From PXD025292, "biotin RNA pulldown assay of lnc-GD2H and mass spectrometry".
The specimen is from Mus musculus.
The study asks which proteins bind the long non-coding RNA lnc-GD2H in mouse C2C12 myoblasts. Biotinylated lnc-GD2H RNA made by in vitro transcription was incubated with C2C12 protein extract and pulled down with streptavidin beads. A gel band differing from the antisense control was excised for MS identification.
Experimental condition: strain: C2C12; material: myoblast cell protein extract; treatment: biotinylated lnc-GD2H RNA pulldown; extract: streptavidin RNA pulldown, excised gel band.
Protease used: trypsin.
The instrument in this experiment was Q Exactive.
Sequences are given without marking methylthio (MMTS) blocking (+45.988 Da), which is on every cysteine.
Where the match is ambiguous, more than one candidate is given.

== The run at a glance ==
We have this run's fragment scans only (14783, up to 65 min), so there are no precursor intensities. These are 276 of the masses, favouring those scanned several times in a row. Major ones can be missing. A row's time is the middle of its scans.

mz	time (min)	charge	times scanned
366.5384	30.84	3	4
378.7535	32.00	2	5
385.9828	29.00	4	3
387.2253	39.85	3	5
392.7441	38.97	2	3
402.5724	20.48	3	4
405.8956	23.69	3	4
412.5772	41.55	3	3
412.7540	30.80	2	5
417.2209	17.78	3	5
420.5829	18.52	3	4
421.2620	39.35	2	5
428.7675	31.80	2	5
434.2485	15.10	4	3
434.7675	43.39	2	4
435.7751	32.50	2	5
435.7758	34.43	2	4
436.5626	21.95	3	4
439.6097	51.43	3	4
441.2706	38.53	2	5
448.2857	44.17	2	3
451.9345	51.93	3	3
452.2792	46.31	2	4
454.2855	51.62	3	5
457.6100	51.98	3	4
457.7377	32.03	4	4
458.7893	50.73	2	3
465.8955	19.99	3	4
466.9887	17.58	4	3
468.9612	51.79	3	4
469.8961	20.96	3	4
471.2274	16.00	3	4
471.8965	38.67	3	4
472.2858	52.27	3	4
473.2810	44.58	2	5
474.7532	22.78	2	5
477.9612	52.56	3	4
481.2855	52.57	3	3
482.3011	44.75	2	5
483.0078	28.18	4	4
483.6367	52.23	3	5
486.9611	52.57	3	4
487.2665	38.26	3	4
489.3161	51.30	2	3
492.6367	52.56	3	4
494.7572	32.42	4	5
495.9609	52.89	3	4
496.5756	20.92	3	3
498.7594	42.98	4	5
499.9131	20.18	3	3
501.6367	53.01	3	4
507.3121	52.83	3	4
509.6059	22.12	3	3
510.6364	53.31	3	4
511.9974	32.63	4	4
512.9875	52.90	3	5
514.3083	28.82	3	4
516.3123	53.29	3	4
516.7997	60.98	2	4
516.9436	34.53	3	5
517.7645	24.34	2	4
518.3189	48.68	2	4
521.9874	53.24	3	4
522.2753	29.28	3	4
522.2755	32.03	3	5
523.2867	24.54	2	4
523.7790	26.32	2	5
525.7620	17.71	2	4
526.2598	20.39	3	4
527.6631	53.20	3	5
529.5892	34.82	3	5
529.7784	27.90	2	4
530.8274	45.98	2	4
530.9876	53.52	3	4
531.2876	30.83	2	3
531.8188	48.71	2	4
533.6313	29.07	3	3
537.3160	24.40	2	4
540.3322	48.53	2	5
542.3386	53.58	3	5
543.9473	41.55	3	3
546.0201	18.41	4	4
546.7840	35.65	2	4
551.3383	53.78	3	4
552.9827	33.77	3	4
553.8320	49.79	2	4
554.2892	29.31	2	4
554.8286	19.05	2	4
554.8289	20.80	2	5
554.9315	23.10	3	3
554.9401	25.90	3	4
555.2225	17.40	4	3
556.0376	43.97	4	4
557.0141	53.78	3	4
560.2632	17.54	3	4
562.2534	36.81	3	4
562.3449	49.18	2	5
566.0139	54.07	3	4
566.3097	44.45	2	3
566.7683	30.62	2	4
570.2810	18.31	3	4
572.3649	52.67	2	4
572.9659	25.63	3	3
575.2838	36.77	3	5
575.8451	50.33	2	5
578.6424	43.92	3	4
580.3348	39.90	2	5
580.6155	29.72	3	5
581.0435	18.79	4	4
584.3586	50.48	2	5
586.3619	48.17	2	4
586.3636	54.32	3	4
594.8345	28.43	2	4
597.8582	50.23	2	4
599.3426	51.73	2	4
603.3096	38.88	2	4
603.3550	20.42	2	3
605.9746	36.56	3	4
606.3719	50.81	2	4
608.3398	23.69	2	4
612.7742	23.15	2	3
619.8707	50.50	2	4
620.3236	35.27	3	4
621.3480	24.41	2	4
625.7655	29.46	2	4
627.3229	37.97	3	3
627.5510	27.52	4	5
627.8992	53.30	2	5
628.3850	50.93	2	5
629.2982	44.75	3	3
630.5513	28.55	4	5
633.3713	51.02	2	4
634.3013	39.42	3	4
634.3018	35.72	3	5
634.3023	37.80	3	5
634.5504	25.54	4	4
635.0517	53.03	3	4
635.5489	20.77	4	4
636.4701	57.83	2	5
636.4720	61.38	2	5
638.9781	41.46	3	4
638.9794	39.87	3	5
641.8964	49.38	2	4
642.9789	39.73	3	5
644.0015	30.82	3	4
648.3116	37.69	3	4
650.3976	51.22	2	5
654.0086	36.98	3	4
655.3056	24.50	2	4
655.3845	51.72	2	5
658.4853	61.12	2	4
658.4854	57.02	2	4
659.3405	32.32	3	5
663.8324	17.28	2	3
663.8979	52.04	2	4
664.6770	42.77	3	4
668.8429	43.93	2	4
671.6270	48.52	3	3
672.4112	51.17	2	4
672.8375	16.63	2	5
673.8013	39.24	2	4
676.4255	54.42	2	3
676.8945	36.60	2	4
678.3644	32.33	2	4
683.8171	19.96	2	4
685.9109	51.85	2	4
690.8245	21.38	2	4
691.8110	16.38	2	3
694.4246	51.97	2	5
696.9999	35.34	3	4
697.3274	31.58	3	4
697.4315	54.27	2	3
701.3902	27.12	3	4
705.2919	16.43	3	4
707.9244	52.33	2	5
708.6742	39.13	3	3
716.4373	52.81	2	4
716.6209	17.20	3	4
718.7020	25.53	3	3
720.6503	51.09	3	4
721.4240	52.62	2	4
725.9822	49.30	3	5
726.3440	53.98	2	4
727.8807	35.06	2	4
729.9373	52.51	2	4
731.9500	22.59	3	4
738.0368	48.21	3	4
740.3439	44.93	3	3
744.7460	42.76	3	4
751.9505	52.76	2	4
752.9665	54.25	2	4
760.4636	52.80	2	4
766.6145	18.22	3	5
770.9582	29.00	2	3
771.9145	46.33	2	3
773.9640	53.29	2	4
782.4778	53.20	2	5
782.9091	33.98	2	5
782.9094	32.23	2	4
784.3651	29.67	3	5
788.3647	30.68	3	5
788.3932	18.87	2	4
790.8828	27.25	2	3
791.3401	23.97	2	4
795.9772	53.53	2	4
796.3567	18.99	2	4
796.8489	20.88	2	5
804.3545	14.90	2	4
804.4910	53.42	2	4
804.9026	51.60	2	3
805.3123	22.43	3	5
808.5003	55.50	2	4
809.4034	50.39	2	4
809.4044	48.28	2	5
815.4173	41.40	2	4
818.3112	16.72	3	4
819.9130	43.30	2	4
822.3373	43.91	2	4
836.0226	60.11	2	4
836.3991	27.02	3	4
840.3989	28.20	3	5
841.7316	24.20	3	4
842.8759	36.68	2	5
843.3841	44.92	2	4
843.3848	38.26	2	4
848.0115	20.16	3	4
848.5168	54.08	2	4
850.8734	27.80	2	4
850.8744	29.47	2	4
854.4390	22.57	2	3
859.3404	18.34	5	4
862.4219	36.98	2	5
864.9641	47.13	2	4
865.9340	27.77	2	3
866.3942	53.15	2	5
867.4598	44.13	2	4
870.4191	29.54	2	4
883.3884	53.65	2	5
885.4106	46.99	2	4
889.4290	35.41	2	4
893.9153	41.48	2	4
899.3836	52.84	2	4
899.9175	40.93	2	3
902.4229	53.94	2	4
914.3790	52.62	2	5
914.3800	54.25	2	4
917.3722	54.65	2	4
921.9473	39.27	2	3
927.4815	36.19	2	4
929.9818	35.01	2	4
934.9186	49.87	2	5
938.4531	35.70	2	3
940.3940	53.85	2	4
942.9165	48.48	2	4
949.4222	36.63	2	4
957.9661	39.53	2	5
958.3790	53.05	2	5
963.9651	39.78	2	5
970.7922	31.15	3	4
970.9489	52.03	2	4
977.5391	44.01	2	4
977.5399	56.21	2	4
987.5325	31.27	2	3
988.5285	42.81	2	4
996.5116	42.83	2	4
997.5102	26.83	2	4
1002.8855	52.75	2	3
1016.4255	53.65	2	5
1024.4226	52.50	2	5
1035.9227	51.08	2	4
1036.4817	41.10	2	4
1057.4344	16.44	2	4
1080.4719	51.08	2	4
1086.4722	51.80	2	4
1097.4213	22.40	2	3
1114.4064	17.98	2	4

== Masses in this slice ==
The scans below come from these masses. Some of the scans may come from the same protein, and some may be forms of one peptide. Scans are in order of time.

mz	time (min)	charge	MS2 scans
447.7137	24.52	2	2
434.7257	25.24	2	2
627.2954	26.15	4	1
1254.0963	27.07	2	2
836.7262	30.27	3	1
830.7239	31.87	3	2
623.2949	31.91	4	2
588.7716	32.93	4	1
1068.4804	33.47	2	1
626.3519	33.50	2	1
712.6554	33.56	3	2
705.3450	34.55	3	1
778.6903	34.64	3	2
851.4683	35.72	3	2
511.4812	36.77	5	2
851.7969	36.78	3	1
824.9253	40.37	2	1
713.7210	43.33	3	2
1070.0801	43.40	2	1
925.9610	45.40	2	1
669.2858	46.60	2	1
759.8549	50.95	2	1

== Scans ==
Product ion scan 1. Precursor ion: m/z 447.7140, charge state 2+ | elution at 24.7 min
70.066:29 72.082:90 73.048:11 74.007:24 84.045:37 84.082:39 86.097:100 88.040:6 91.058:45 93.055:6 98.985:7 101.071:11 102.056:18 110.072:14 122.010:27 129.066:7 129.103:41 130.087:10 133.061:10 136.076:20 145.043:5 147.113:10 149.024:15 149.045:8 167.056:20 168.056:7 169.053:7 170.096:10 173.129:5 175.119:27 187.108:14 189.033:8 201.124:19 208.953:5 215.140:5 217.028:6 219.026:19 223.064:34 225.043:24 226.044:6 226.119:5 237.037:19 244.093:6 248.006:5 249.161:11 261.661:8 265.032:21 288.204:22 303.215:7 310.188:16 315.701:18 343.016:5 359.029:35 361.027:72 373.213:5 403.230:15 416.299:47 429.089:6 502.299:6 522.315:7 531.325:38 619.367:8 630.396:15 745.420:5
Likeliest peptide: CDVDIRK (firm)
Source protein: Actin, cytoplasmic 2 (Actg1, P63260) (or a close relative)
Ion assignments: 147.113 is y1; 303.215 is y2; 416.299 is y3; 531.325 is y4; 630.396 is y5; 315.701 is y5^2+; 745.420 is y6; 373.213 is y6^2+; 265.032 is b2; 129.103 is y1-H2O; 130.087 is y1-NH3; 122.010 is a1; 237.037 is a2; 72.082 is Imm-V; 84.082 is Imm-K-NH3; 86.097 is Imm-L/I; 88.040 is Imm-D

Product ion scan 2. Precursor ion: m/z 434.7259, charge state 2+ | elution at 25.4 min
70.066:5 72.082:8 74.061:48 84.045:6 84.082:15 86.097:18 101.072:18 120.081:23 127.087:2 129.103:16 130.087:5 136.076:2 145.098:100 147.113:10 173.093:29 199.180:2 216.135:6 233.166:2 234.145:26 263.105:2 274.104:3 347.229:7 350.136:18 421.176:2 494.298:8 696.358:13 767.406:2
Likeliest peptide: TASDFISK (firm)
Source protein: Gelsolin (Gsn, P13020)
Ion assignments: 147.113 is y1; 234.145 is y2; 347.229 is y3; 494.298 is y4; 696.358 is y6; 173.093 is b2; 129.103 is y1-H2O; 130.087 is y1-NH3; 216.135 is y2-H2O; 74.061 is a1; 145.098 is a2; 263.105 is DF internal; 274.104 is ASD internal; 350.136 is SDF internal; 421.176 is ASDF internal; 84.082 is Imm-K-NH3; 86.097 is Imm-L/I; 120.081 is Imm-F

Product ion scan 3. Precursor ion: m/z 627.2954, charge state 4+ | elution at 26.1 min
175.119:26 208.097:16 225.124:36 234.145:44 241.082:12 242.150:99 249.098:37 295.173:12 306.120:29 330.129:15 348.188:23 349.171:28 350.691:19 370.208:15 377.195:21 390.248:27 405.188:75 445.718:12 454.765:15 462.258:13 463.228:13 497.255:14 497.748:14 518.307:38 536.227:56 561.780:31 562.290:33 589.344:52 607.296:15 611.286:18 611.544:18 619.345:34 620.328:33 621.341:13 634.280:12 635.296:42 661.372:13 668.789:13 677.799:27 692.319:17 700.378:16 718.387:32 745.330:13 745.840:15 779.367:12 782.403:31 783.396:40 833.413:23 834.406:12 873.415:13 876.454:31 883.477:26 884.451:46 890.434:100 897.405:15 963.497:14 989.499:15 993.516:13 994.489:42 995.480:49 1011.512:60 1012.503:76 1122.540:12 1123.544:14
Likeliest peptide: HQ[Ammonia-loss]GVMVGM[Oxidation]GQKDSYVGDEAQSKR (fair)
Source protein: Actin, cytoplasmic 2 (Actg1, P63260) (or a close relative), if the peptide is right
Ion assignments: 175.119 is y1; 390.248 is y3; 518.307 is y4; 589.344 is y5; 295.173 is y5^2+; 718.387 is y6; 833.413 is y7; 890.434 is y8; 445.718 is y8^2+; 989.499 is y9; 834.406 is y15^2+; 249.098 is b2; 306.120 is b3; 405.188 is b4; 536.227 is b5; 635.296 is b6; 692.319 is b7; 634.280 is b12^2+; 677.799 is b13^2+; 700.378 is y6-H2O; 350.691 is y6-H2O^2+; 873.415 is y8-NH3; 668.789 is b13-H2O^2+; 377.195 is a4

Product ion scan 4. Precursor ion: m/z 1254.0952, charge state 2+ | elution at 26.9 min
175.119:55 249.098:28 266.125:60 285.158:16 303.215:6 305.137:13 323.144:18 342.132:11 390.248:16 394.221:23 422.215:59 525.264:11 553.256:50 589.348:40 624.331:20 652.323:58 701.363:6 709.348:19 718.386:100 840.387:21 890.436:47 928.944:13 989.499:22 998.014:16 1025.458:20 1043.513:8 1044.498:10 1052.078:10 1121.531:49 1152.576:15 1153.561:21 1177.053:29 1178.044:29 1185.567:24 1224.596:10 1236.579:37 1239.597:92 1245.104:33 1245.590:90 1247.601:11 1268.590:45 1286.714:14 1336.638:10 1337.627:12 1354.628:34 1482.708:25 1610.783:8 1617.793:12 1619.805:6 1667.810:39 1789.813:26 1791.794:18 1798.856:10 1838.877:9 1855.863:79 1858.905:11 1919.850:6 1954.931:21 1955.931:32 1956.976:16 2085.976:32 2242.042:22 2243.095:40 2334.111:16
Likeliest peptide: HQGVMVGMGQKDSYVGDEAQSKR (firm)
Source protein: Actin, cytoplasmic 2 (Actg1, P63260) (or a close relative)
Ion assignments: 175.119 is y1; 303.215 is y2; 390.248 is y3; 589.348 is y5; 718.386 is y6; 890.436 is y8; 989.499 is y9; 1152.576 is y10; 1239.597 is y11; 1354.628 is y12; 1482.708 is y13; 1610.783 is y14; 1667.810 is y15; 1798.856 is y16; 1855.863 is y17; 1954.931 is y18; 2085.976 is y19; 2242.042 is y21; 1121.531 is y21^2+; 1185.567 is y22^2+; 266.125 is b2; 323.144 is b3; 422.215 is b4; 553.256 is b5; 652.323 is b6; 709.348 is b7; 840.387 is b8; 1025.458 is b10; 1153.561 is b11; 1268.590 is b12; 1789.813 is b17; 701.363 is y6-NH3; 1177.053 is y22-NH3^2+; 249.098 is b2-NH3; 305.137 is b3-H2O; 394.221 is a4; 525.264 is a5; 624.331 is a6; 1245.590 is prec-NH3^2+; 285.158 is QGV internal; 1955.931 is y18 M+1

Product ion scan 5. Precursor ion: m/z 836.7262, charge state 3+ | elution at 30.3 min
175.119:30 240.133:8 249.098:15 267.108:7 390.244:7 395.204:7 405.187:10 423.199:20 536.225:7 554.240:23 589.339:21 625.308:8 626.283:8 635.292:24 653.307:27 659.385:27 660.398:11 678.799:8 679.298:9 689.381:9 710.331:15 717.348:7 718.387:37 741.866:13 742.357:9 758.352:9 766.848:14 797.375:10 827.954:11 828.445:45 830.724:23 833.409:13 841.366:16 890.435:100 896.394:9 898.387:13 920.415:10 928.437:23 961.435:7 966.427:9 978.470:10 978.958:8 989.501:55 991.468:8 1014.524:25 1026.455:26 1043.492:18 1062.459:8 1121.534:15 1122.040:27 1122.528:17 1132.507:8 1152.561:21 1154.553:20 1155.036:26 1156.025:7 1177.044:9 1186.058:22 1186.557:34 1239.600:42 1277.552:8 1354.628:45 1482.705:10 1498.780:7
Compared with scan 4, the neutral mass is about 0.98 Da heavier. Recurring here: scan 4's y6, y8, y9, y10, y11, y12, y13 and y21^2+. Moved by the same mass: scan 4's b2 to 267.108, b4 to 423.199, b5 to 554.240, b6 to 653.307, b7 to 710.331.
Likeliest peptide: HQ[Deamidated]GVMVGMGQKDSYVGDEAQSKR (firm)
Source protein: Actin, cytoplasmic 2 (Actg1, P63260) (or a close relative)
Ion assignments: 175.119 is y1; 390.244 is y3; 589.339 is y5; 718.387 is y6; 833.409 is y7; 890.435 is y8; 989.501 is y9; 1152.561 is y10; 1239.600 is y11; 1354.628 is y12; 1482.705 is y13; 741.866 is y13^2+; 928.437 is y17^2+; 1043.492 is y19^2+; 1121.534 is y21^2+; 1186.058 is y22^2+; 267.108 is b2; 423.199 is b4; 554.240 is b5; 653.307 is b6; 710.331 is b7; 841.366 is b8; 898.387 is b9; 1026.455 is b10; 1154.553 is b11; 635.292 is b12^2+; 678.799 is b13^2+; 797.375 is y14-NH3^2+; 1177.044 is y22-H2O^2+; 249.098 is b2-H2O; 405.187 is b4-H2O; 536.225 is b5-H2O; 626.283 is b12-H2O^2+; 395.204 is a4; 830.724 is prec-H2O^3+; 679.298 is b13^2+ M+1; 1122.040 is y21^2+ M+1; 1186.557 is y22^2+ M+1

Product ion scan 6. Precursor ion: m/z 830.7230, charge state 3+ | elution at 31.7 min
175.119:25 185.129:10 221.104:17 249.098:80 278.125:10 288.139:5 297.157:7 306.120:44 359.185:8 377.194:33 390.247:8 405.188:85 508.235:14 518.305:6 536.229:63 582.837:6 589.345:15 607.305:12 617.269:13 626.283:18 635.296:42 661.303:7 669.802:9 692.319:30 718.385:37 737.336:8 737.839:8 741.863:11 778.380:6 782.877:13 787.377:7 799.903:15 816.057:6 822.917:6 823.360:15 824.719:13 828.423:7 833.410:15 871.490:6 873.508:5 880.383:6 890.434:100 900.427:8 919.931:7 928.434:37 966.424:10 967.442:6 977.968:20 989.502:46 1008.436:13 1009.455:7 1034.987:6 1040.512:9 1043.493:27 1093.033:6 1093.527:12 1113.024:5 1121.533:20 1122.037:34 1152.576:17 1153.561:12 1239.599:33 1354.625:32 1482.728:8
Relative to scan 4, the neutral mass is about 17.03 Da lighter. Recurring here: scan 4's y6, y8, y9, y10, y11, y12, y13 and y21^2+. Shifted by that mass: scan 4's b2 to 249.098, b3 to 306.120, b4 to 405.188, b5 to 536.229, b6 to 635.296.
Likeliest peptide: HQ[Ammonia-loss]GVMVGMGQKDSYVGDEAQSKR (fair)
Source protein: Actin, cytoplasmic 2 (Actg1, P63260) (or a close relative), if the peptide is right
Ion assignments: 175.119 is y1; 390.247 is y3; 518.305 is y4; 589.345 is y5; 718.385 is y6; 833.410 is y7; 890.434 is y8; 989.502 is y9; 1152.576 is y10; 1239.599 is y11; 1354.625 is y12; 1482.728 is y13; 741.863 is y13^2+; 928.434 is y17^2+; 977.968 is y18^2+; 1043.493 is y19^2+; 1093.033 is y20^2+; 1121.533 is y21^2+; 249.098 is b2; 306.120 is b3; 405.188 is b4; 536.229 is b5; 635.296 is b6; 692.319 is b7; 823.360 is b8; 880.383 is b9; 1008.436 is b10; 626.283 is b12^2+; 669.802 is b13^2+; 1113.024 is y21-NH3^2+; 221.104 is a2; 278.125 is a3; 377.194 is a4; 508.235 is a5; 607.305 is a6; 824.719 is prec-H2O^3+; 288.139 is GVM internal; 1093.527 is y20^2+ M+1; 1122.037 is y21^2+ M+1

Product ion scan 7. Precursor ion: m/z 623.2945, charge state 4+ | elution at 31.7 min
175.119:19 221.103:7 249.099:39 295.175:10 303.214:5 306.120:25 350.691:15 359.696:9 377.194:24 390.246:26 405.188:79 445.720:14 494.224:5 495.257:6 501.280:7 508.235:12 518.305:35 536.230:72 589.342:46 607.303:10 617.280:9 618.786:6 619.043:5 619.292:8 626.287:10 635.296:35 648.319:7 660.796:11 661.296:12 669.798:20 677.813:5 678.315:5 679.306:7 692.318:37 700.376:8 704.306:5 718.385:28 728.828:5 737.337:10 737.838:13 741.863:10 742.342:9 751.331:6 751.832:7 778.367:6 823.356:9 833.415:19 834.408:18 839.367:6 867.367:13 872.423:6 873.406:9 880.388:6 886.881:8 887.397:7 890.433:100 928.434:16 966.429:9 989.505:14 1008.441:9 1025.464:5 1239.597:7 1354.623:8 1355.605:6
Against scan 4, this peptide measures about 17.03 Da lighter. Recurring here: that scan's y2, y3, y5, y6, y8, y9, y11 and y12. Moved by the same mass: that scan's b2 to 249.099, b3 to 306.120, b4 to 405.188, b5 to 536.230, b6 to 635.296.
Likeliest peptide: HQ[Ammonia-loss]GVMVGMGQKDSYVGDEAQSKR (fair)
Source protein: Actin, cytoplasmic 2 (Actg1, P63260) (or a close relative), if the peptide is right
Ion assignments: 175.119 is y1; 303.214 is y2; 390.246 is y3; 518.305 is y4; 589.342 is y5; 295.175 is y5^2+; 718.385 is y6; 359.696 is y6^2+; 833.415 is y7; 890.433 is y8; 445.720 is y8^2+; 989.505 is y9; 495.257 is y9^2+; 1239.597 is y11; 1354.623 is y12; 677.813 is y12^2+; 741.863 is y13^2+; 834.408 is y15^2+; 928.434 is y17^2+; 619.292 is y17^3+; 249.099 is b2; 306.120 is b3; 405.188 is b4; 536.230 is b5; 635.296 is b6; 692.318 is b7; 823.356 is b8; 880.388 is b9; 1008.441 is b10; 626.287 is b12^2+; 669.798 is b13^2+; 751.331 is b14^2+; 501.280 is y4-NH3; 700.376 is y6-H2O; 350.691 is y6-H2O^2+; 872.423 is y8-H2O; 873.406 is y8-NH3; 660.796 is b13-H2O^2+; 221.103 is a2; 377.194 is a4; 508.235 is a5; 607.303 is a6; 618.786 is prec-H2O^4+; 619.043 is prec-NH3^4+; 494.224 is KDSY internal; 661.296 is b13-H2O^2+ M+1; 678.315 is y12^2+ M+1; 751.832 is b14^2+ M+1

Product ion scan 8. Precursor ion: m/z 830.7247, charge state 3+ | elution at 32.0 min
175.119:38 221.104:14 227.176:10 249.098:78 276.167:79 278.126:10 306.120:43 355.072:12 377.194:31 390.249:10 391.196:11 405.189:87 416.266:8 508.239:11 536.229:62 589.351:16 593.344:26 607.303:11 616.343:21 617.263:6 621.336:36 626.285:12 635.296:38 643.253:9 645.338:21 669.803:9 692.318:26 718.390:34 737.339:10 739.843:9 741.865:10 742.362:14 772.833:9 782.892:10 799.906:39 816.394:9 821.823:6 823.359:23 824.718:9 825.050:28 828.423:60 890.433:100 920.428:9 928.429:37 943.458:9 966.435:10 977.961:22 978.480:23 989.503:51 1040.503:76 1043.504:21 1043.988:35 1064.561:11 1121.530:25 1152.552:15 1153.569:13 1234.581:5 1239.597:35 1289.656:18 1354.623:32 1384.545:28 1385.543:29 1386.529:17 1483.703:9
Compared with scan 4, the neutral mass is about 17.02 Da lighter. Recurring here: that scan's y1, y3, y6, y8, y9, y11, y12 and y21^2+. Moved by the same mass: scan 4's b2 to 249.098, b3 to 306.120, b4 to 405.189, b5 to 536.229, b6 to 635.296.
Likeliest peptide: HQ[Ammonia-loss]GVMVGMGQKDSYVGDEAQSKR (fair)
Source protein: Actin, cytoplasmic 2 (Actg1, P63260) (or a close relative), if the peptide is right
Ion assignments: 175.119 is y1; 390.249 is y3; 718.390 is y6; 890.433 is y8; 989.503 is y9; 1239.597 is y11; 1354.623 is y12; 741.865 is y13^2+; 928.429 is y17^2+; 977.961 is y18^2+; 1121.530 is y21^2+; 249.098 is b2; 306.120 is b3; 405.189 is b4; 536.229 is b5; 635.296 is b6; 692.318 is b7; 823.359 is b8; 626.285 is b12^2+; 669.803 is b13^2+; 816.394 is y7-NH3; 221.104 is a2; 278.126 is a3; 377.194 is a4; 607.303 is a6; 824.718 is prec-H2O^3+; 825.050 is prec-NH3^3+; 742.362 is y13^2+ M+1

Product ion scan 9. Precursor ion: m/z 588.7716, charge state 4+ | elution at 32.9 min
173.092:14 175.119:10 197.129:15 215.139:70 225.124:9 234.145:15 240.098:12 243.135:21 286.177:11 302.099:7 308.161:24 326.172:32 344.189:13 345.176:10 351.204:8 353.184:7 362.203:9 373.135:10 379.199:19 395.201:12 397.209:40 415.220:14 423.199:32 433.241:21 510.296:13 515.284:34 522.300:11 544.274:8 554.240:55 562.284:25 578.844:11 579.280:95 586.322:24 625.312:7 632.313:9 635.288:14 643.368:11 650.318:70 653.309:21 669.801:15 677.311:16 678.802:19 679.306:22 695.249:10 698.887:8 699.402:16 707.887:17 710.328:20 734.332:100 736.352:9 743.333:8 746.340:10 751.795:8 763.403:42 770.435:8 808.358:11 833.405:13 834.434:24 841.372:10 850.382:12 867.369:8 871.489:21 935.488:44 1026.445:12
Relative to scan 5, this peptide measures about 156.10 Da lighter. Recurring here: that scan's b4, b5, b6, b7, b8, b10, b12^2+ and b13^2+. Moved by the same mass: scan 5's y3 to 234.145 (y2 here), y5 to 433.241 (y4 here), y6 to 562.284 (y5 here), y7 to 677.311 (y6 here), y8 to 734.332 (y7 here).
Likeliest peptide: HQ[Deamidated]GVMVGMGQKDSYVGDEAQSK (good)
Source protein: Actin, cytoplasmic 2 (Actg1, P63260) (or a close relative)
Ion assignments: 234.145 is y2; 362.203 is y3; 433.241 is y4; 562.284 is y5; 677.311 is y6; 734.332 is y7; 833.405 is y8; 850.382 is y16^2+; 423.199 is b4; 554.240 is b5; 653.309 is b6; 710.328 is b7; 841.372 is b8; 1026.445 is b10; 635.288 is b12^2+; 678.802 is b13^2+; 344.189 is y3-H2O; 345.176 is y3-NH3; 173.092 is y3-NH3^2+; 544.274 is y5-H2O; 669.801 is b13-H2O^2+; 395.201 is a4; 625.312 is a6; 302.099 is GDE internal; 373.135 is GDEA internal; 679.306 is b13^2+ M+1

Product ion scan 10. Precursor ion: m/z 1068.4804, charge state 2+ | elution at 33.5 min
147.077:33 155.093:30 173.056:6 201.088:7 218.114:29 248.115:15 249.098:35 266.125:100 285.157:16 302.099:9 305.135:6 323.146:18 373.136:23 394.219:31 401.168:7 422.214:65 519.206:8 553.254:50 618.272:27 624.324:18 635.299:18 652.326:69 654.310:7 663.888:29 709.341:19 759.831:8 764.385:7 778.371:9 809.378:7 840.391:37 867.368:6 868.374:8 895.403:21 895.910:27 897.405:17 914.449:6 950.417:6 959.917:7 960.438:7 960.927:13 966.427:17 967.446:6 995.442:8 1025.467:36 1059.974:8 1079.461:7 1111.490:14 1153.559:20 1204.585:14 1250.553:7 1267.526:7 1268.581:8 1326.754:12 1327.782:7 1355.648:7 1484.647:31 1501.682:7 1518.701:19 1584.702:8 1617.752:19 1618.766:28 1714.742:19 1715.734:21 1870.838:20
Against scan 4, this peptide measures about 371.23 Da lighter. Recurring here: that scan's b4, b5, b6, b7, b8, b10, b11 and b12. Shifted by that mass: that scan's y5 to 218.114 (y2 here), y8 to 519.206 (y5 here), y9 to 618.272 (y6 here), y11 to 868.374 (y8 here), y13 to 1111.490 (y10 here).
Likeliest peptide: HQGVMVGMGQKDSYVGDEAQ (firm)
Source protein: Actin, cytoplasmic 2 (Actg1, P63260) (or a close relative)
Ion assignments: 147.077 is y1; 218.114 is y2; 519.206 is y5; 618.272 is y6; 868.374 is y8; 1111.490 is y10; 1484.647 is y14; 1714.742 is y16; 1870.838 is y18; 266.125 is b2; 323.146 is b3; 422.214 is b4; 553.254 is b5; 652.326 is b6; 709.341 is b7; 840.391 is b8; 897.405 is b9; 1025.467 is b10; 1153.559 is b11; 1268.581 is b12; 1518.701 is b14; 1617.752 is b15; 809.378 is b15^2+; 895.403 is b17^2+; 959.917 is b18^2+; 995.442 is b19^2+; 201.088 is y2-NH3; 248.115 is b2-H2O; 249.098 is b2-NH3; 305.135 is b3-H2O; 635.299 is b6-NH3; 394.219 is a4; 1059.974 is prec-NH3^2+; 173.056 is GD internal; 285.157 is QGV internal; 302.099 is GDE internal; 373.136 is GDEA internal; 401.168 is VGDE internal; 895.910 is b17^2+ M+1; 1618.766 is b15 M+1; 1715.734 is y16 M+1

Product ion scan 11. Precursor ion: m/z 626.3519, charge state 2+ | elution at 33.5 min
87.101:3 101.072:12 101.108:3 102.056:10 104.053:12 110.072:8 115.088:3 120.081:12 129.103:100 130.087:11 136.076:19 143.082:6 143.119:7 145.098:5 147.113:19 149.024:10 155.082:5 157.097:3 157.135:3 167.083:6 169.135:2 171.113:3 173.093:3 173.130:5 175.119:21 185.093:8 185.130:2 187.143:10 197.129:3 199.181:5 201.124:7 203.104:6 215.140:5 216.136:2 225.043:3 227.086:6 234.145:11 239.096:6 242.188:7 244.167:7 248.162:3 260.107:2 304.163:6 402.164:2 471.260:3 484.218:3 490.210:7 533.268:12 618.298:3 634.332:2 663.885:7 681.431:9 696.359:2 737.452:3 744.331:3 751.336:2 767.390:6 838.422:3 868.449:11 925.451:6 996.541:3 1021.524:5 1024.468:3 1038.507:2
Relative to scan 2, the neutral mass is about 383.25 Da heavier. Shared peaks include that scan's y1, y2 and y6.
Likeliest peptide: AALKTASDFISK (firm)
Source protein: Gelsolin (Gsn, P13020)
Ion assignments: 147.113 is y1; 234.145 is y2; 696.359 is y6; 767.390 is y7; 868.449 is y8; 996.541 is y9; 143.082 is b2; 129.103 is y1-H2O; 130.087 is y1-NH3; 216.136 is y2-H2O; 115.088 is a2; 101.108 is Imm-K; 120.081 is Imm-F

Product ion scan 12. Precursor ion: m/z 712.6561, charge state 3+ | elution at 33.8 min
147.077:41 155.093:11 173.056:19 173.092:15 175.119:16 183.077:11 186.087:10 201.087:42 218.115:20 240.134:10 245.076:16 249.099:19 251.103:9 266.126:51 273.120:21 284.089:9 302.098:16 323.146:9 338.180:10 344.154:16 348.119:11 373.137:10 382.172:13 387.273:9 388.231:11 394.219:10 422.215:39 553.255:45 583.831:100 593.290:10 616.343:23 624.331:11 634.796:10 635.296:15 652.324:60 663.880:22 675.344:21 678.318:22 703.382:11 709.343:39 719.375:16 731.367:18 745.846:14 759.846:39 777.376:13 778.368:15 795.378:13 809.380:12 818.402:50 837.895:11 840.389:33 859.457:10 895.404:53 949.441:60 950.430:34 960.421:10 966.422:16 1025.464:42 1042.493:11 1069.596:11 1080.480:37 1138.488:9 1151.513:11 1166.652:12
Same neutral mass as scan 10, at another charge and at about the same time. Recurring here: scan 10's b6, b7, b8, b10, b15^2+, b17^2+, y1 and y2.
Likeliest peptide: HQGVMVGMGQKDSYVGDEAQ (firm)
Source protein: Actin, cytoplasmic 2 (Actg1, P63260) (or a close relative)
Ion assignments: 147.077 is y1; 218.115 is y2; 266.126 is b2; 323.146 is b3; 422.215 is b4; 553.255 is b5; 652.324 is b6; 709.343 is b7; 840.389 is b8; 1025.464 is b10; 634.796 is b12^2+; 678.318 is b13^2+; 759.846 is b14^2+; 809.380 is b15^2+; 837.895 is b16^2+; 895.404 is b17^2+; 201.087 is y2-NH3; 249.099 is b2-NH3; 635.296 is b6-NH3; 394.219 is a4; 624.331 is a6; 173.056 is GD internal; 186.087 is QG internal; 245.076 is DE internal; 251.103 is SY internal; 284.089 is GDE-H2O internal; 302.098 is GDE internal; 373.137 is GDEA internal

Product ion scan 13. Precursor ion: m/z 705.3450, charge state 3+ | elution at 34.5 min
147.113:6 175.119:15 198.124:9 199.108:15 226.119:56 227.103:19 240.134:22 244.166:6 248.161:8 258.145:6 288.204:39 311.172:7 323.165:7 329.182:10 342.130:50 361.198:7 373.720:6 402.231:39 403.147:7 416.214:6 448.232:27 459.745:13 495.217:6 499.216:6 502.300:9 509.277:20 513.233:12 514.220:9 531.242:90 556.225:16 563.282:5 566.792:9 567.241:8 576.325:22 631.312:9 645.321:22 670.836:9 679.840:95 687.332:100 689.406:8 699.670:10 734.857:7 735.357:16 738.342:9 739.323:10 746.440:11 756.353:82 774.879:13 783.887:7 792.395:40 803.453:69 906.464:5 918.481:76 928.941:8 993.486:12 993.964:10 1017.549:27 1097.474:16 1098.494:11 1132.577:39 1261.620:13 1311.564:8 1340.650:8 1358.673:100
Likeliest peptide: KEASDPQPEDVDGGLKSWR (firm)
Source protein: F-actin-capping protein subunit alpha-1 (Capza1, P47753)
Ion assignments: 175.119 is y1; 361.198 is y2; 448.232 is y3; 576.325 is y4; 689.406 is y5; 373.720 is y6^2+; 803.453 is y7; 402.231 is y7^2+; 918.481 is y8; 459.745 is y8^2+; 1017.549 is y9; 509.277 is y9^2+; 1132.577 is y10; 566.792 is y10^2+; 1261.620 is y11; 631.312 is y11^2+; 1358.673 is y12; 679.840 is y12^2+; 792.395 is y14^2+; 928.941 is y17^2+; 258.145 is b2; 329.182 is b3; 416.214 is b4; 531.242 is b5; 756.353 is b7; 1097.474 is b10; 1311.564 is b12; 1340.650 is y12-H2O; 670.836 is y12-H2O^2+; 734.857 is y13-H2O^2+; 735.357 is y13-NH3^2+; 783.887 is y14-NH3^2+; 240.134 is b2-H2O; 311.172 is b3-H2O; 513.233 is b5-H2O; 514.220 is b5-NH3; 738.342 is b7-H2O; 739.323 is b7-NH3; 699.670 is prec-NH3^3+; 198.124 is PQ-CO internal; 199.108 is PE-CO internal; 226.119 is PQ internal; 227.103 is PE internal; 342.130 is PED internal; 403.147 is EASD internal; 556.225 is PEDVD internal; 567.241 is PQPED internal

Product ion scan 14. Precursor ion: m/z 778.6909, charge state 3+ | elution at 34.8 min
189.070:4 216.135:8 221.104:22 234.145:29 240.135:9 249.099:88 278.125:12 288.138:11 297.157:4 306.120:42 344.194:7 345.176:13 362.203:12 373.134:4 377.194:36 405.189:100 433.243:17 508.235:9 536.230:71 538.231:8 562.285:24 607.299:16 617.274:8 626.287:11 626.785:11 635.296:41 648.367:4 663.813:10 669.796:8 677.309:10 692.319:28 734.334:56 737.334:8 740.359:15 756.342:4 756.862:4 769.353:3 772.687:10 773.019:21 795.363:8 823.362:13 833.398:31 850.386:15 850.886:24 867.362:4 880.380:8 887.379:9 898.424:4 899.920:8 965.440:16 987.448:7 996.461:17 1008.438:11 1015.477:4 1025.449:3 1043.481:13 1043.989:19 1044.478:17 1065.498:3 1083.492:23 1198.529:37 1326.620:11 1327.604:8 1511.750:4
Relative to scan 9, this peptide measures about 18.01 Da lighter. Recurring here: that scan's y2, y3, y4, y5, y6, y7, y8 and y16^2+. Moved by the same mass: that scan's b4 to 405.189, b5 to 536.230, b6 to 635.296, b7 to 692.319, b8 to 823.362.
Likeliest peptide: HQ[Ammonia-loss]GVMVGMGQKDSYVGDEAQSK (fair)
Source protein: Actin, cytoplasmic 2 (Actg1, P63260) (or a close relative), if the peptide is right
Ion assignments: 234.145 is y2; 362.203 is y3; 433.243 is y4; 562.285 is y5; 677.309 is y6; 734.334 is y7; 833.398 is y8; 996.461 is y9; 1083.492 is y10; 1198.529 is y11; 1326.620 is y12; 663.813 is y12^2+; 850.386 is y16^2+; 899.920 is y17^2+; 965.440 is y18^2+; 1043.481 is y20^2+; 249.099 is b2; 306.120 is b3; 405.189 is b4; 536.230 is b5; 635.296 is b6; 692.319 is b7; 823.362 is b8; 880.380 is b9; 1008.438 is b10; 626.287 is b12^2+; 669.796 is b13^2+; 216.135 is y2-H2O; 344.194 is y3-H2O; 345.176 is y3-NH3; 1065.498 is y10-H2O; 617.274 is b12-H2O^2+; 221.104 is a2; 278.125 is a3; 377.194 is a4; 508.235 is a5; 607.299 is a6; 795.363 is a8; 772.687 is prec-H2O^3+; 773.019 is prec-NH3^3+; 189.070 is GM internal; 288.138 is GVM internal; 373.134 is GDEA internal; 626.785 is b12^2+ M+1; 850.886 is y16^2+ M+1; 1043.989 is y20^2+ M+1

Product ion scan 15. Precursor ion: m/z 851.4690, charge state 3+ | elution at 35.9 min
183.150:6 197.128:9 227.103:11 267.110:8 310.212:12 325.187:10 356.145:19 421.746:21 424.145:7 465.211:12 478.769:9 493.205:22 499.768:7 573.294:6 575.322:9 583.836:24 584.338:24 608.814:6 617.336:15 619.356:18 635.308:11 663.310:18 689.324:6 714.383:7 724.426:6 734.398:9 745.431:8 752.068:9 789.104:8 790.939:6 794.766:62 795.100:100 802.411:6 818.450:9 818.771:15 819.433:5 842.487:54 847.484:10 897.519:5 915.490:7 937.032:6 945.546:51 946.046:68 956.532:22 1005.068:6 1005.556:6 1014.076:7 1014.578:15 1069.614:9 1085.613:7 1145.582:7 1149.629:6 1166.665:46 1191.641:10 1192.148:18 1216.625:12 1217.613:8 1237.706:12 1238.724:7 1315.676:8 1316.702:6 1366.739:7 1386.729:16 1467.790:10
Likeliest peptide: VAPEEHPVLLTEAPLNPKANREK (firm)
Source protein: Actin, cytoplasmic 2 (Actg1, P63260) (or a close relative)
Ion assignments: 617.336 is y5; 745.431 is y6; 842.487 is y7; 421.746 is y7^2+; 956.532 is y8; 478.769 is y8^2+; 1069.614 is y9; 1166.665 is y10; 583.836 is y10^2+; 1237.706 is y11; 619.356 is y11^2+; 1366.739 is y12; 1467.790 is y13; 734.398 is y13^2+; 790.939 is y14^2+; 847.484 is y15^2+; 945.546 is y17^2+; 1014.076 is y18^2+; 1191.641 is y21^2+; 794.766 is y21^3+; 663.310 is b6; 1315.676 is b12; 1386.729 is b13; 1149.629 is y10-NH3; 575.322 is y10-NH3^2+; 937.032 is y17-NH3^2+; 1005.068 is y18-H2O^2+; 1005.556 is y18-NH3^2+; 197.128 is PV internal; 227.103 is PE internal; 267.110 is EH internal; 310.212 is PVL internal; 325.187 is PLN internal; 356.145 is PEE internal; 493.205 is PEEH internal; 689.324 is PEEHPV internal; 584.338 is y10^2+ M+1; 795.100 is y21^3+ M+1; 946.046 is y17^2+ M+1; 1014.578 is y18^2+ M+1; 1192.148 is y21^2+ M+1

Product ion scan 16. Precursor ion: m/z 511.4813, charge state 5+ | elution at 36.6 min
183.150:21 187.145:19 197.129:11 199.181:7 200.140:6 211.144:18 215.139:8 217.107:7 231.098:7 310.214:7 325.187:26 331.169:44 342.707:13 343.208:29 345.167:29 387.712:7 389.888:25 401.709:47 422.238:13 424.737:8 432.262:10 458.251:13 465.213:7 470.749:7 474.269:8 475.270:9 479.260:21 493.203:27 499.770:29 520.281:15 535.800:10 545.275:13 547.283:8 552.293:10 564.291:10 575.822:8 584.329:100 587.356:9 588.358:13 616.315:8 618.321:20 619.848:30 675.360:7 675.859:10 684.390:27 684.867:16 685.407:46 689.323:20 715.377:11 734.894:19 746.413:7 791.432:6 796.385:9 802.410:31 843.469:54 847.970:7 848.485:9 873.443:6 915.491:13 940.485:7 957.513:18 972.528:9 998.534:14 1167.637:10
Against scan 15, this peptide measures about 0.98 Da heavier. Shifted by that mass, divided by the ion's charge: scan 15's y5 to 618.321, y6 to 746.413, y7 to 843.469, y7^2+ to 422.238, y8 to 957.513.
Likeliest peptide: VAPEEHPVLLTEAPLNPKAN[Deamidated]REK (firm)
Source protein: Actin, cytoplasmic 2 (Actg1, P63260) (or a close relative)
Ion assignments: 432.262 is y3; 547.283 is y4; 618.321 is y5; 746.413 is y6; 843.469 is y7; 422.238 is y7^2+; 957.513 is y8; 479.260 is y8^2+; 535.800 is y9^2+; 1167.637 is y10; 584.329 is y10^2+; 389.888 is y10^3+; 619.848 is y11^2+; 734.894 is y13^2+; 791.432 is y14^2+; 847.970 is y15^2+; 972.528 is b9; 940.485 is y8-NH3; 470.749 is y8-NH3^2+; 575.822 is y10-NH3^2+; 675.360 is y12-H2O^2+; 675.859 is y12-NH3^2+; 684.867 is b13-H2O^2+; 310.214 is PVL internal; 325.187 is PLN internal; 493.203 is PEEH internal; 689.323 is PEEHPV internal

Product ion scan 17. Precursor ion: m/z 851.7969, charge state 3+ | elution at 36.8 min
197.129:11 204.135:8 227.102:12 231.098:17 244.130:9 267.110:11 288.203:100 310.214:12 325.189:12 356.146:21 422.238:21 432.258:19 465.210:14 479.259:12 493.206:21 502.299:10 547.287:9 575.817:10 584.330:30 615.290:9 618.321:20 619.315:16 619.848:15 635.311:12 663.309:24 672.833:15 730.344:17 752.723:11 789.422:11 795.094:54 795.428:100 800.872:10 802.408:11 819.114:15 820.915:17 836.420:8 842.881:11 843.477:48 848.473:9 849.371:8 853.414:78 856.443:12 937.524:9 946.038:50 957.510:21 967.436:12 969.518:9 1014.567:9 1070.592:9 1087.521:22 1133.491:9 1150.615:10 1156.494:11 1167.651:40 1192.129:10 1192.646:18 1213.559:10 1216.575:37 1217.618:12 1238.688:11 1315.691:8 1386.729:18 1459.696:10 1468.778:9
The same neutral mass as scan 16, in a different charge state and at about the same time. The peaks in common include scan 16's y5, y7, y7^2+, y8, y8^2+, y10, y10^2+ and y11^2+.
Likeliest peptide: VAPEEHPVLLTEAPLNPKAN[Deamidated]REK (firm)
Source protein: Actin, cytoplasmic 2 (Actg1, P63260) (or a close relative)
Ion assignments: 432.258 is y3; 547.287 is y4; 618.321 is y5; 843.477 is y7; 422.238 is y7^2+; 957.510 is y8; 479.259 is y8^2+; 1070.592 is y9; 1167.651 is y10; 584.330 is y10^2+; 1238.688 is y11; 619.848 is y11^2+; 1468.778 is y13; 946.038 is y17^2+; 1014.567 is y18^2+; 1192.129 is y21^2+; 795.094 is y21^3+; 663.309 is b6; 1315.691 is b12; 1386.729 is b13; 1150.615 is y10-NH3; 575.817 is y10-NH3^2+; 937.524 is y17-NH3^2+; 635.311 is a6; 310.214 is PVL internal; 325.189 is PLN internal; 356.146 is PEE internal; 493.206 is PEEH internal; 795.428 is y21^3+ M+1

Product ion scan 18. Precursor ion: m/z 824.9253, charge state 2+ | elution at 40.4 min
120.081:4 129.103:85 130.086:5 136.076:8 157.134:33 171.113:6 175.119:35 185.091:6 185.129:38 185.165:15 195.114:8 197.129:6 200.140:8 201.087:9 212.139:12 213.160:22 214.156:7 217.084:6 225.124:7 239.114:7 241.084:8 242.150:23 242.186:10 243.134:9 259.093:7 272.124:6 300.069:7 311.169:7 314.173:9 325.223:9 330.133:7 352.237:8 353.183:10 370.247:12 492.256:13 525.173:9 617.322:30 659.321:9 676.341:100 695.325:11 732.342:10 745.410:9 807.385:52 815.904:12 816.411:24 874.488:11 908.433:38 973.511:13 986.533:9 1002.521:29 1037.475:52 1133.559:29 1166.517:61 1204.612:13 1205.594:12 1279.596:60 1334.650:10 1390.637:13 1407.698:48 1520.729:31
Likeliest peptide: KLQLEETMPSPYGR (firm)
Source protein: DNA topoisomerase 2-beta (Top2b, Q64511)
Ion assignments: 175.119 is y1; 492.256 is y4; 676.341 is y6; 807.385 is y7; 908.433 is y8; 1037.475 is y9; 1166.517 is y10; 1279.596 is y11; 1520.729 is y13; 242.186 is b2; 370.247 is b3; 973.511 is b8; 659.321 is y6-NH3; 1390.637 is y12-NH3; 695.325 is y12-H2O^2+; 352.237 is b3-H2O; 815.904 is prec-H2O^2+; 816.411 is prec-NH3^2+; 185.091 is PS internal; 214.156 is LQ-CO internal; 225.124 is LE-H2O internal; 241.084 is EE-H2O internal; 242.150 is LQ internal; 243.134 is LE internal; 259.093 is EE internal; 136.076 is Imm-Y

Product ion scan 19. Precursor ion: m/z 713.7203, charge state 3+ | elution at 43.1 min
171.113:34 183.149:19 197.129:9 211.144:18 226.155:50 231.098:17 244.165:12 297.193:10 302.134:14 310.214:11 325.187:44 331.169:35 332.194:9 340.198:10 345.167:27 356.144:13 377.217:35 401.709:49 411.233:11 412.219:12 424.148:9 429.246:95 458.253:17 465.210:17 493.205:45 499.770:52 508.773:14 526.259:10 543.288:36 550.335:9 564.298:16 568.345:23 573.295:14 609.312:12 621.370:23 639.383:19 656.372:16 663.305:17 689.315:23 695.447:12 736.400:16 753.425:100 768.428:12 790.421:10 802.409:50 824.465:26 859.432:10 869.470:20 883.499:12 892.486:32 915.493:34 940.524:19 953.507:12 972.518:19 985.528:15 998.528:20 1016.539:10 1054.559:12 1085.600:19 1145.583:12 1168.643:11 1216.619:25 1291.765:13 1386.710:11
Relative to scan 15, this peptide measures about 413.25 Da lighter. Recurring here: that scan's b6. Shifted by that mass: scan 15's y6 to 332.194 (y3 here), y7 to 429.246 (y4 here), y8 to 543.288 (y5 here), y9 to 656.372 (y6 here), y10 to 753.425 (y7 here).
Likeliest peptide: VAPEEHPVLLTEAPLNPKAN (firm)
Source protein: Actin, cytoplasmic 2 (Actg1, P63260) (or a close relative)
Ion assignments: 332.194 is y3; 429.246 is y4; 543.288 is y5; 656.372 is y6; 753.425 is y7; 377.217 is y7^2+; 824.465 is y8; 953.507 is y9; 1054.559 is y10; 171.113 is b2; 663.305 is b6; 859.432 is b8; 972.518 is b9; 1085.600 is b10; 411.233 is y4-H2O; 412.219 is y4-NH3; 736.400 is y7-NH3; 1168.643 is b11-H2O; 297.193 is PKA internal; 302.134 is TEA internal; 310.214 is PVL internal; 325.187 is PLN internal; 340.198 is NPK internal; 356.144 is PEE internal; 493.205 is PEEH internal; 550.335 is PLNPK internal; 621.370 is PLNPKA internal

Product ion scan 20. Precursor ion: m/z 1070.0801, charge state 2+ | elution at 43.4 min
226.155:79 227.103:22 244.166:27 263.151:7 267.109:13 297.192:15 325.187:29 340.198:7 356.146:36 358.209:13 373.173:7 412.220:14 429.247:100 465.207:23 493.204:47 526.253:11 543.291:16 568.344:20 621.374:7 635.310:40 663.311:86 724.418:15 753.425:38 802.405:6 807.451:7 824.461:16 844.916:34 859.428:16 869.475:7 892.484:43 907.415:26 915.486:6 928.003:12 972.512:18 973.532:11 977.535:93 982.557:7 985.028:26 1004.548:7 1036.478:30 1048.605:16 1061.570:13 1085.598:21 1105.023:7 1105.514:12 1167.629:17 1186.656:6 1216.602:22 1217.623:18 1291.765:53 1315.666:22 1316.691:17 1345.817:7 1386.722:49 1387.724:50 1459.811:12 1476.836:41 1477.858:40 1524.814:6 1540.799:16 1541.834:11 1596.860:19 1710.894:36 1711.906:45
The same neutral mass as scan 19, at another charge and at about the same time. The peaks in common include scan 19's b6, b8, b9, b10, y4, y5, y7 and y8.
Likeliest peptide: VAPEEHPVLLTEAPLNPKAN (firm)
Source protein: Actin, cytoplasmic 2 (Actg1, P63260) (or a close relative)
Ion assignments: 429.247 is y4; 543.291 is y5; 753.425 is y7; 824.461 is y8; 1167.629 is y11; 1476.836 is y14; 807.451 is y15^2+; 985.028 is y18^2+; 526.253 is b5; 663.311 is b6; 859.428 is b8; 972.512 is b9; 1085.598 is b10; 1186.656 is b11; 1315.666 is b12; 1386.722 is b13; 1596.860 is b15; 1710.894 is b16; 412.220 is y4-NH3; 1459.811 is y14-NH3; 635.310 is a6; 1061.570 is prec-NH3^2+; 297.192 is PKA internal; 325.187 is PLN internal; 340.198 is NPK internal; 356.146 is PEE internal; 493.204 is PEEH internal; 621.374 is PLNPKA internal; 1387.724 is b13 M+1; 1711.906 is b16 M+1

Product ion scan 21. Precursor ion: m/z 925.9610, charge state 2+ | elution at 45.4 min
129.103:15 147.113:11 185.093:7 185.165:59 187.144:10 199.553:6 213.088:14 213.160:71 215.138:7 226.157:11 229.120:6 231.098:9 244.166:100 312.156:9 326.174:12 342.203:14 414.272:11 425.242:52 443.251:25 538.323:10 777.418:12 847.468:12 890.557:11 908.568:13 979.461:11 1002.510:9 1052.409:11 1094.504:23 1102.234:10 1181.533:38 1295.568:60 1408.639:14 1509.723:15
Likeliest peptide: IVETINSDSDSEFGIPK (firm)
Source protein: DNA topoisomerase 2-beta (Top2b, Q64511)
Ion assignments: 147.113 is y1; 244.166 is y2; 414.272 is y4; 777.418 is y7; 1094.504 is y10; 1181.533 is y11; 1295.568 is y12; 1509.723 is y14; 213.160 is b2; 342.203 is b3; 443.251 is b4; 129.103 is y1-H2O; 226.157 is y2-H2O; 425.242 is b4-H2O; 538.323 is b5-H2O; 185.165 is a2; 187.144 is TI-CO internal; 213.088 is ET-H2O internal; 215.138 is TI internal; 229.120 is VE internal; 231.098 is ET internal

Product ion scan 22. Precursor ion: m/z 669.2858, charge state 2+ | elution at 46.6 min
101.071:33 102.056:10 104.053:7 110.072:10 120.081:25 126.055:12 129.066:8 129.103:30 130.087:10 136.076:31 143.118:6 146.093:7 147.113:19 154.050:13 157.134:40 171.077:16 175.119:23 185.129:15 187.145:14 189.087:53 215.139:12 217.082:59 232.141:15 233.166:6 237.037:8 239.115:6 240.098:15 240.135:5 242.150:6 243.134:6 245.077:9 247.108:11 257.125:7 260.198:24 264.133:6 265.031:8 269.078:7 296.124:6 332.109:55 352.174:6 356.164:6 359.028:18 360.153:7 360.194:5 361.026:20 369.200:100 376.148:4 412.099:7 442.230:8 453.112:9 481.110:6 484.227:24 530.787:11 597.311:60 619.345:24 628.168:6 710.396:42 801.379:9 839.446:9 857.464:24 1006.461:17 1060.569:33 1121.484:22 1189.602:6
Likeliest peptide: SEDCFILDHGR (firm)
Source protein: Gelsolin (Gsn, P13020)
Ion assignments: 175.119 is y1; 232.141 is y2; 369.200 is y3; 484.227 is y4; 597.311 is y5; 710.396 is y6; 857.464 is y7; 1006.461 is y8; 1121.484 is y9; 217.082 is b2; 332.109 is b3; 481.110 is b4; 628.168 is b5; 352.174 is y3-NH3; 839.446 is y7-H2O; 189.087 is a2; 453.112 is a4; 237.037 is DC-CO internal; 245.077 is ED internal; 265.031 is DC internal; 412.099 is DCF internal; 102.056 is Imm-E; 110.072 is Imm-H; 120.081 is Imm-F

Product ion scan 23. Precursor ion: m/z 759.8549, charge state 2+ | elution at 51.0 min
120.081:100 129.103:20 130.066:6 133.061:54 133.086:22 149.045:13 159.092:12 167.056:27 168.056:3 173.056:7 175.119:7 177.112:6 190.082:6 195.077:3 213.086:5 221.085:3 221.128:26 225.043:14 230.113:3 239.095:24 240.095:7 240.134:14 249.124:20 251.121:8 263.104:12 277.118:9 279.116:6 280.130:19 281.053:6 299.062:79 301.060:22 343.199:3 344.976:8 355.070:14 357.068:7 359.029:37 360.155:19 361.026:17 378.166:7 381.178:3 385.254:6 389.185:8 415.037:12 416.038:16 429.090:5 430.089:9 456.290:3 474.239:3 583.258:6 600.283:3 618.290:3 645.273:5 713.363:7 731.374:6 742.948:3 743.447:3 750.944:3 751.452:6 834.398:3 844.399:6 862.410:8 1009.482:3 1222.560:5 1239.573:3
Likeliest peptide: EKMTQIMFETFN (firm)
Source protein: Actin, cytoplasmic 2 (Actg1, P63260) (or a close relative)
Ion assignments: 133.061 is y1; 280.130 is y2; 381.178 is y3; 389.185 is b3; 618.290 is b5; 731.374 is b6; 862.410 is b7; 1009.482 is b8; 1239.573 is b10; 263.104 is y2-NH3; 240.134 is b2-H2O; 600.283 is b5-H2O; 713.363 is b6-H2O; 844.399 is b7-H2O; 343.199 is TQI internal; 360.155 is FET-H2O internal; 378.166 is FET internal; 474.239 is MTQI internal; 120.081 is Imm-F

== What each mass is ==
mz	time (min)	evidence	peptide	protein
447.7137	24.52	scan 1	CDVDIRK	Actg1 (or a close relative)
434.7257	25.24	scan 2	TASDFISK	Gsn
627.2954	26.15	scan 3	HQ[Ammonia-loss]GVMVGM[Oxidation]GQKDSYVGDEAQSKR (uncertain)	Actg1 (or a close relative), if the peptide is right
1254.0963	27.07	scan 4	HQGVMVGMGQKDSYVGDEAQSKR	Actg1 (or a close relative)
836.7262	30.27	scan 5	HQ[Deamidated]GVMVGMGQKDSYVGDEAQSKR	Actg1 (or a close relative)
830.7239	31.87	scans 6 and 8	HQ[Ammonia-loss]GVMVGMGQKDSYVGDEAQSKR (uncertain)	Actg1 (or a close relative), if the peptide is right
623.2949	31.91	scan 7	HQ[Ammonia-loss]GVMVGMGQKDSYVGDEAQSKR (uncertain)	Actg1 (or a close relative), if the peptide is right
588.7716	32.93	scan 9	HQ[Deamidated]GVMVGMGQKDSYVGDEAQSK	Actg1 (or a close relative)
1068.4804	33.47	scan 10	HQGVMVGMGQKDSYVGDEAQ	Actg1 (or a close relative)
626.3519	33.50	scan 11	AALKTASDFISK	Gsn
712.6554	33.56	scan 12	HQGVMVGMGQKDSYVGDEAQ	Actg1 (or a close relative)
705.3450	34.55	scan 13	KEASDPQPEDVDGGLKSWR	Capza1
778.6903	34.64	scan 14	HQ[Ammonia-loss]GVMVGMGQKDSYVGDEAQSK (uncertain)	Actg1 (or a close relative), if the peptide is right
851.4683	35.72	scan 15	VAPEEHPVLLTEAPLNPKANREK	Actg1 (or a close relative)
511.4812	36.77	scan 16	VAPEEHPVLLTEAPLNPKAN[Deamidated]REK	Actg1 (or a close relative)
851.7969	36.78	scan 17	VAPEEHPVLLTEAPLNPKAN[Deamidated]REK	Actg1 (or a close relative)
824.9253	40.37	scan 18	KLQLEETMPSPYGR	Top2b
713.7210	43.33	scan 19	VAPEEHPVLLTEAPLNPKAN	Actg1 (or a close relative)
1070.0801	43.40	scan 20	VAPEEHPVLLTEAPLNPKAN	Actg1 (or a close relative)
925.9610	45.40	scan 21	IVETINSDSDSEFGIPK	Top2b
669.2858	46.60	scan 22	SEDCFILDHGR	Gsn
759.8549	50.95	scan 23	EKMTQIMFETFN	Actg1 (or a close relative)

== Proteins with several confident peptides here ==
- Scans 1, 4, 5, 9, 10, 12, 15, 16, 17, 19, 20 and 23: 7 peptides of Actin, cytoplasmic 2 (Actg1, P63260). These scans cover residues 40-62, 96-128 and 285-291 of its 375 residues. Each could also come from a close relative. Scans 3, 6, 7, 8 and 14 may belong here too.
- Scans 2, 11 and 22: 3 peptides of Gelsolin (Gsn, P13020). These scans cover residues 326-336 and 355-366 of its 780 residues.
- Scans 18 and 21: 2 peptides of DNA topoisomerase 2-beta (Top2b, Q64511). These scans cover residues 1215-1228 and 1503-1519 of its 1612 residues.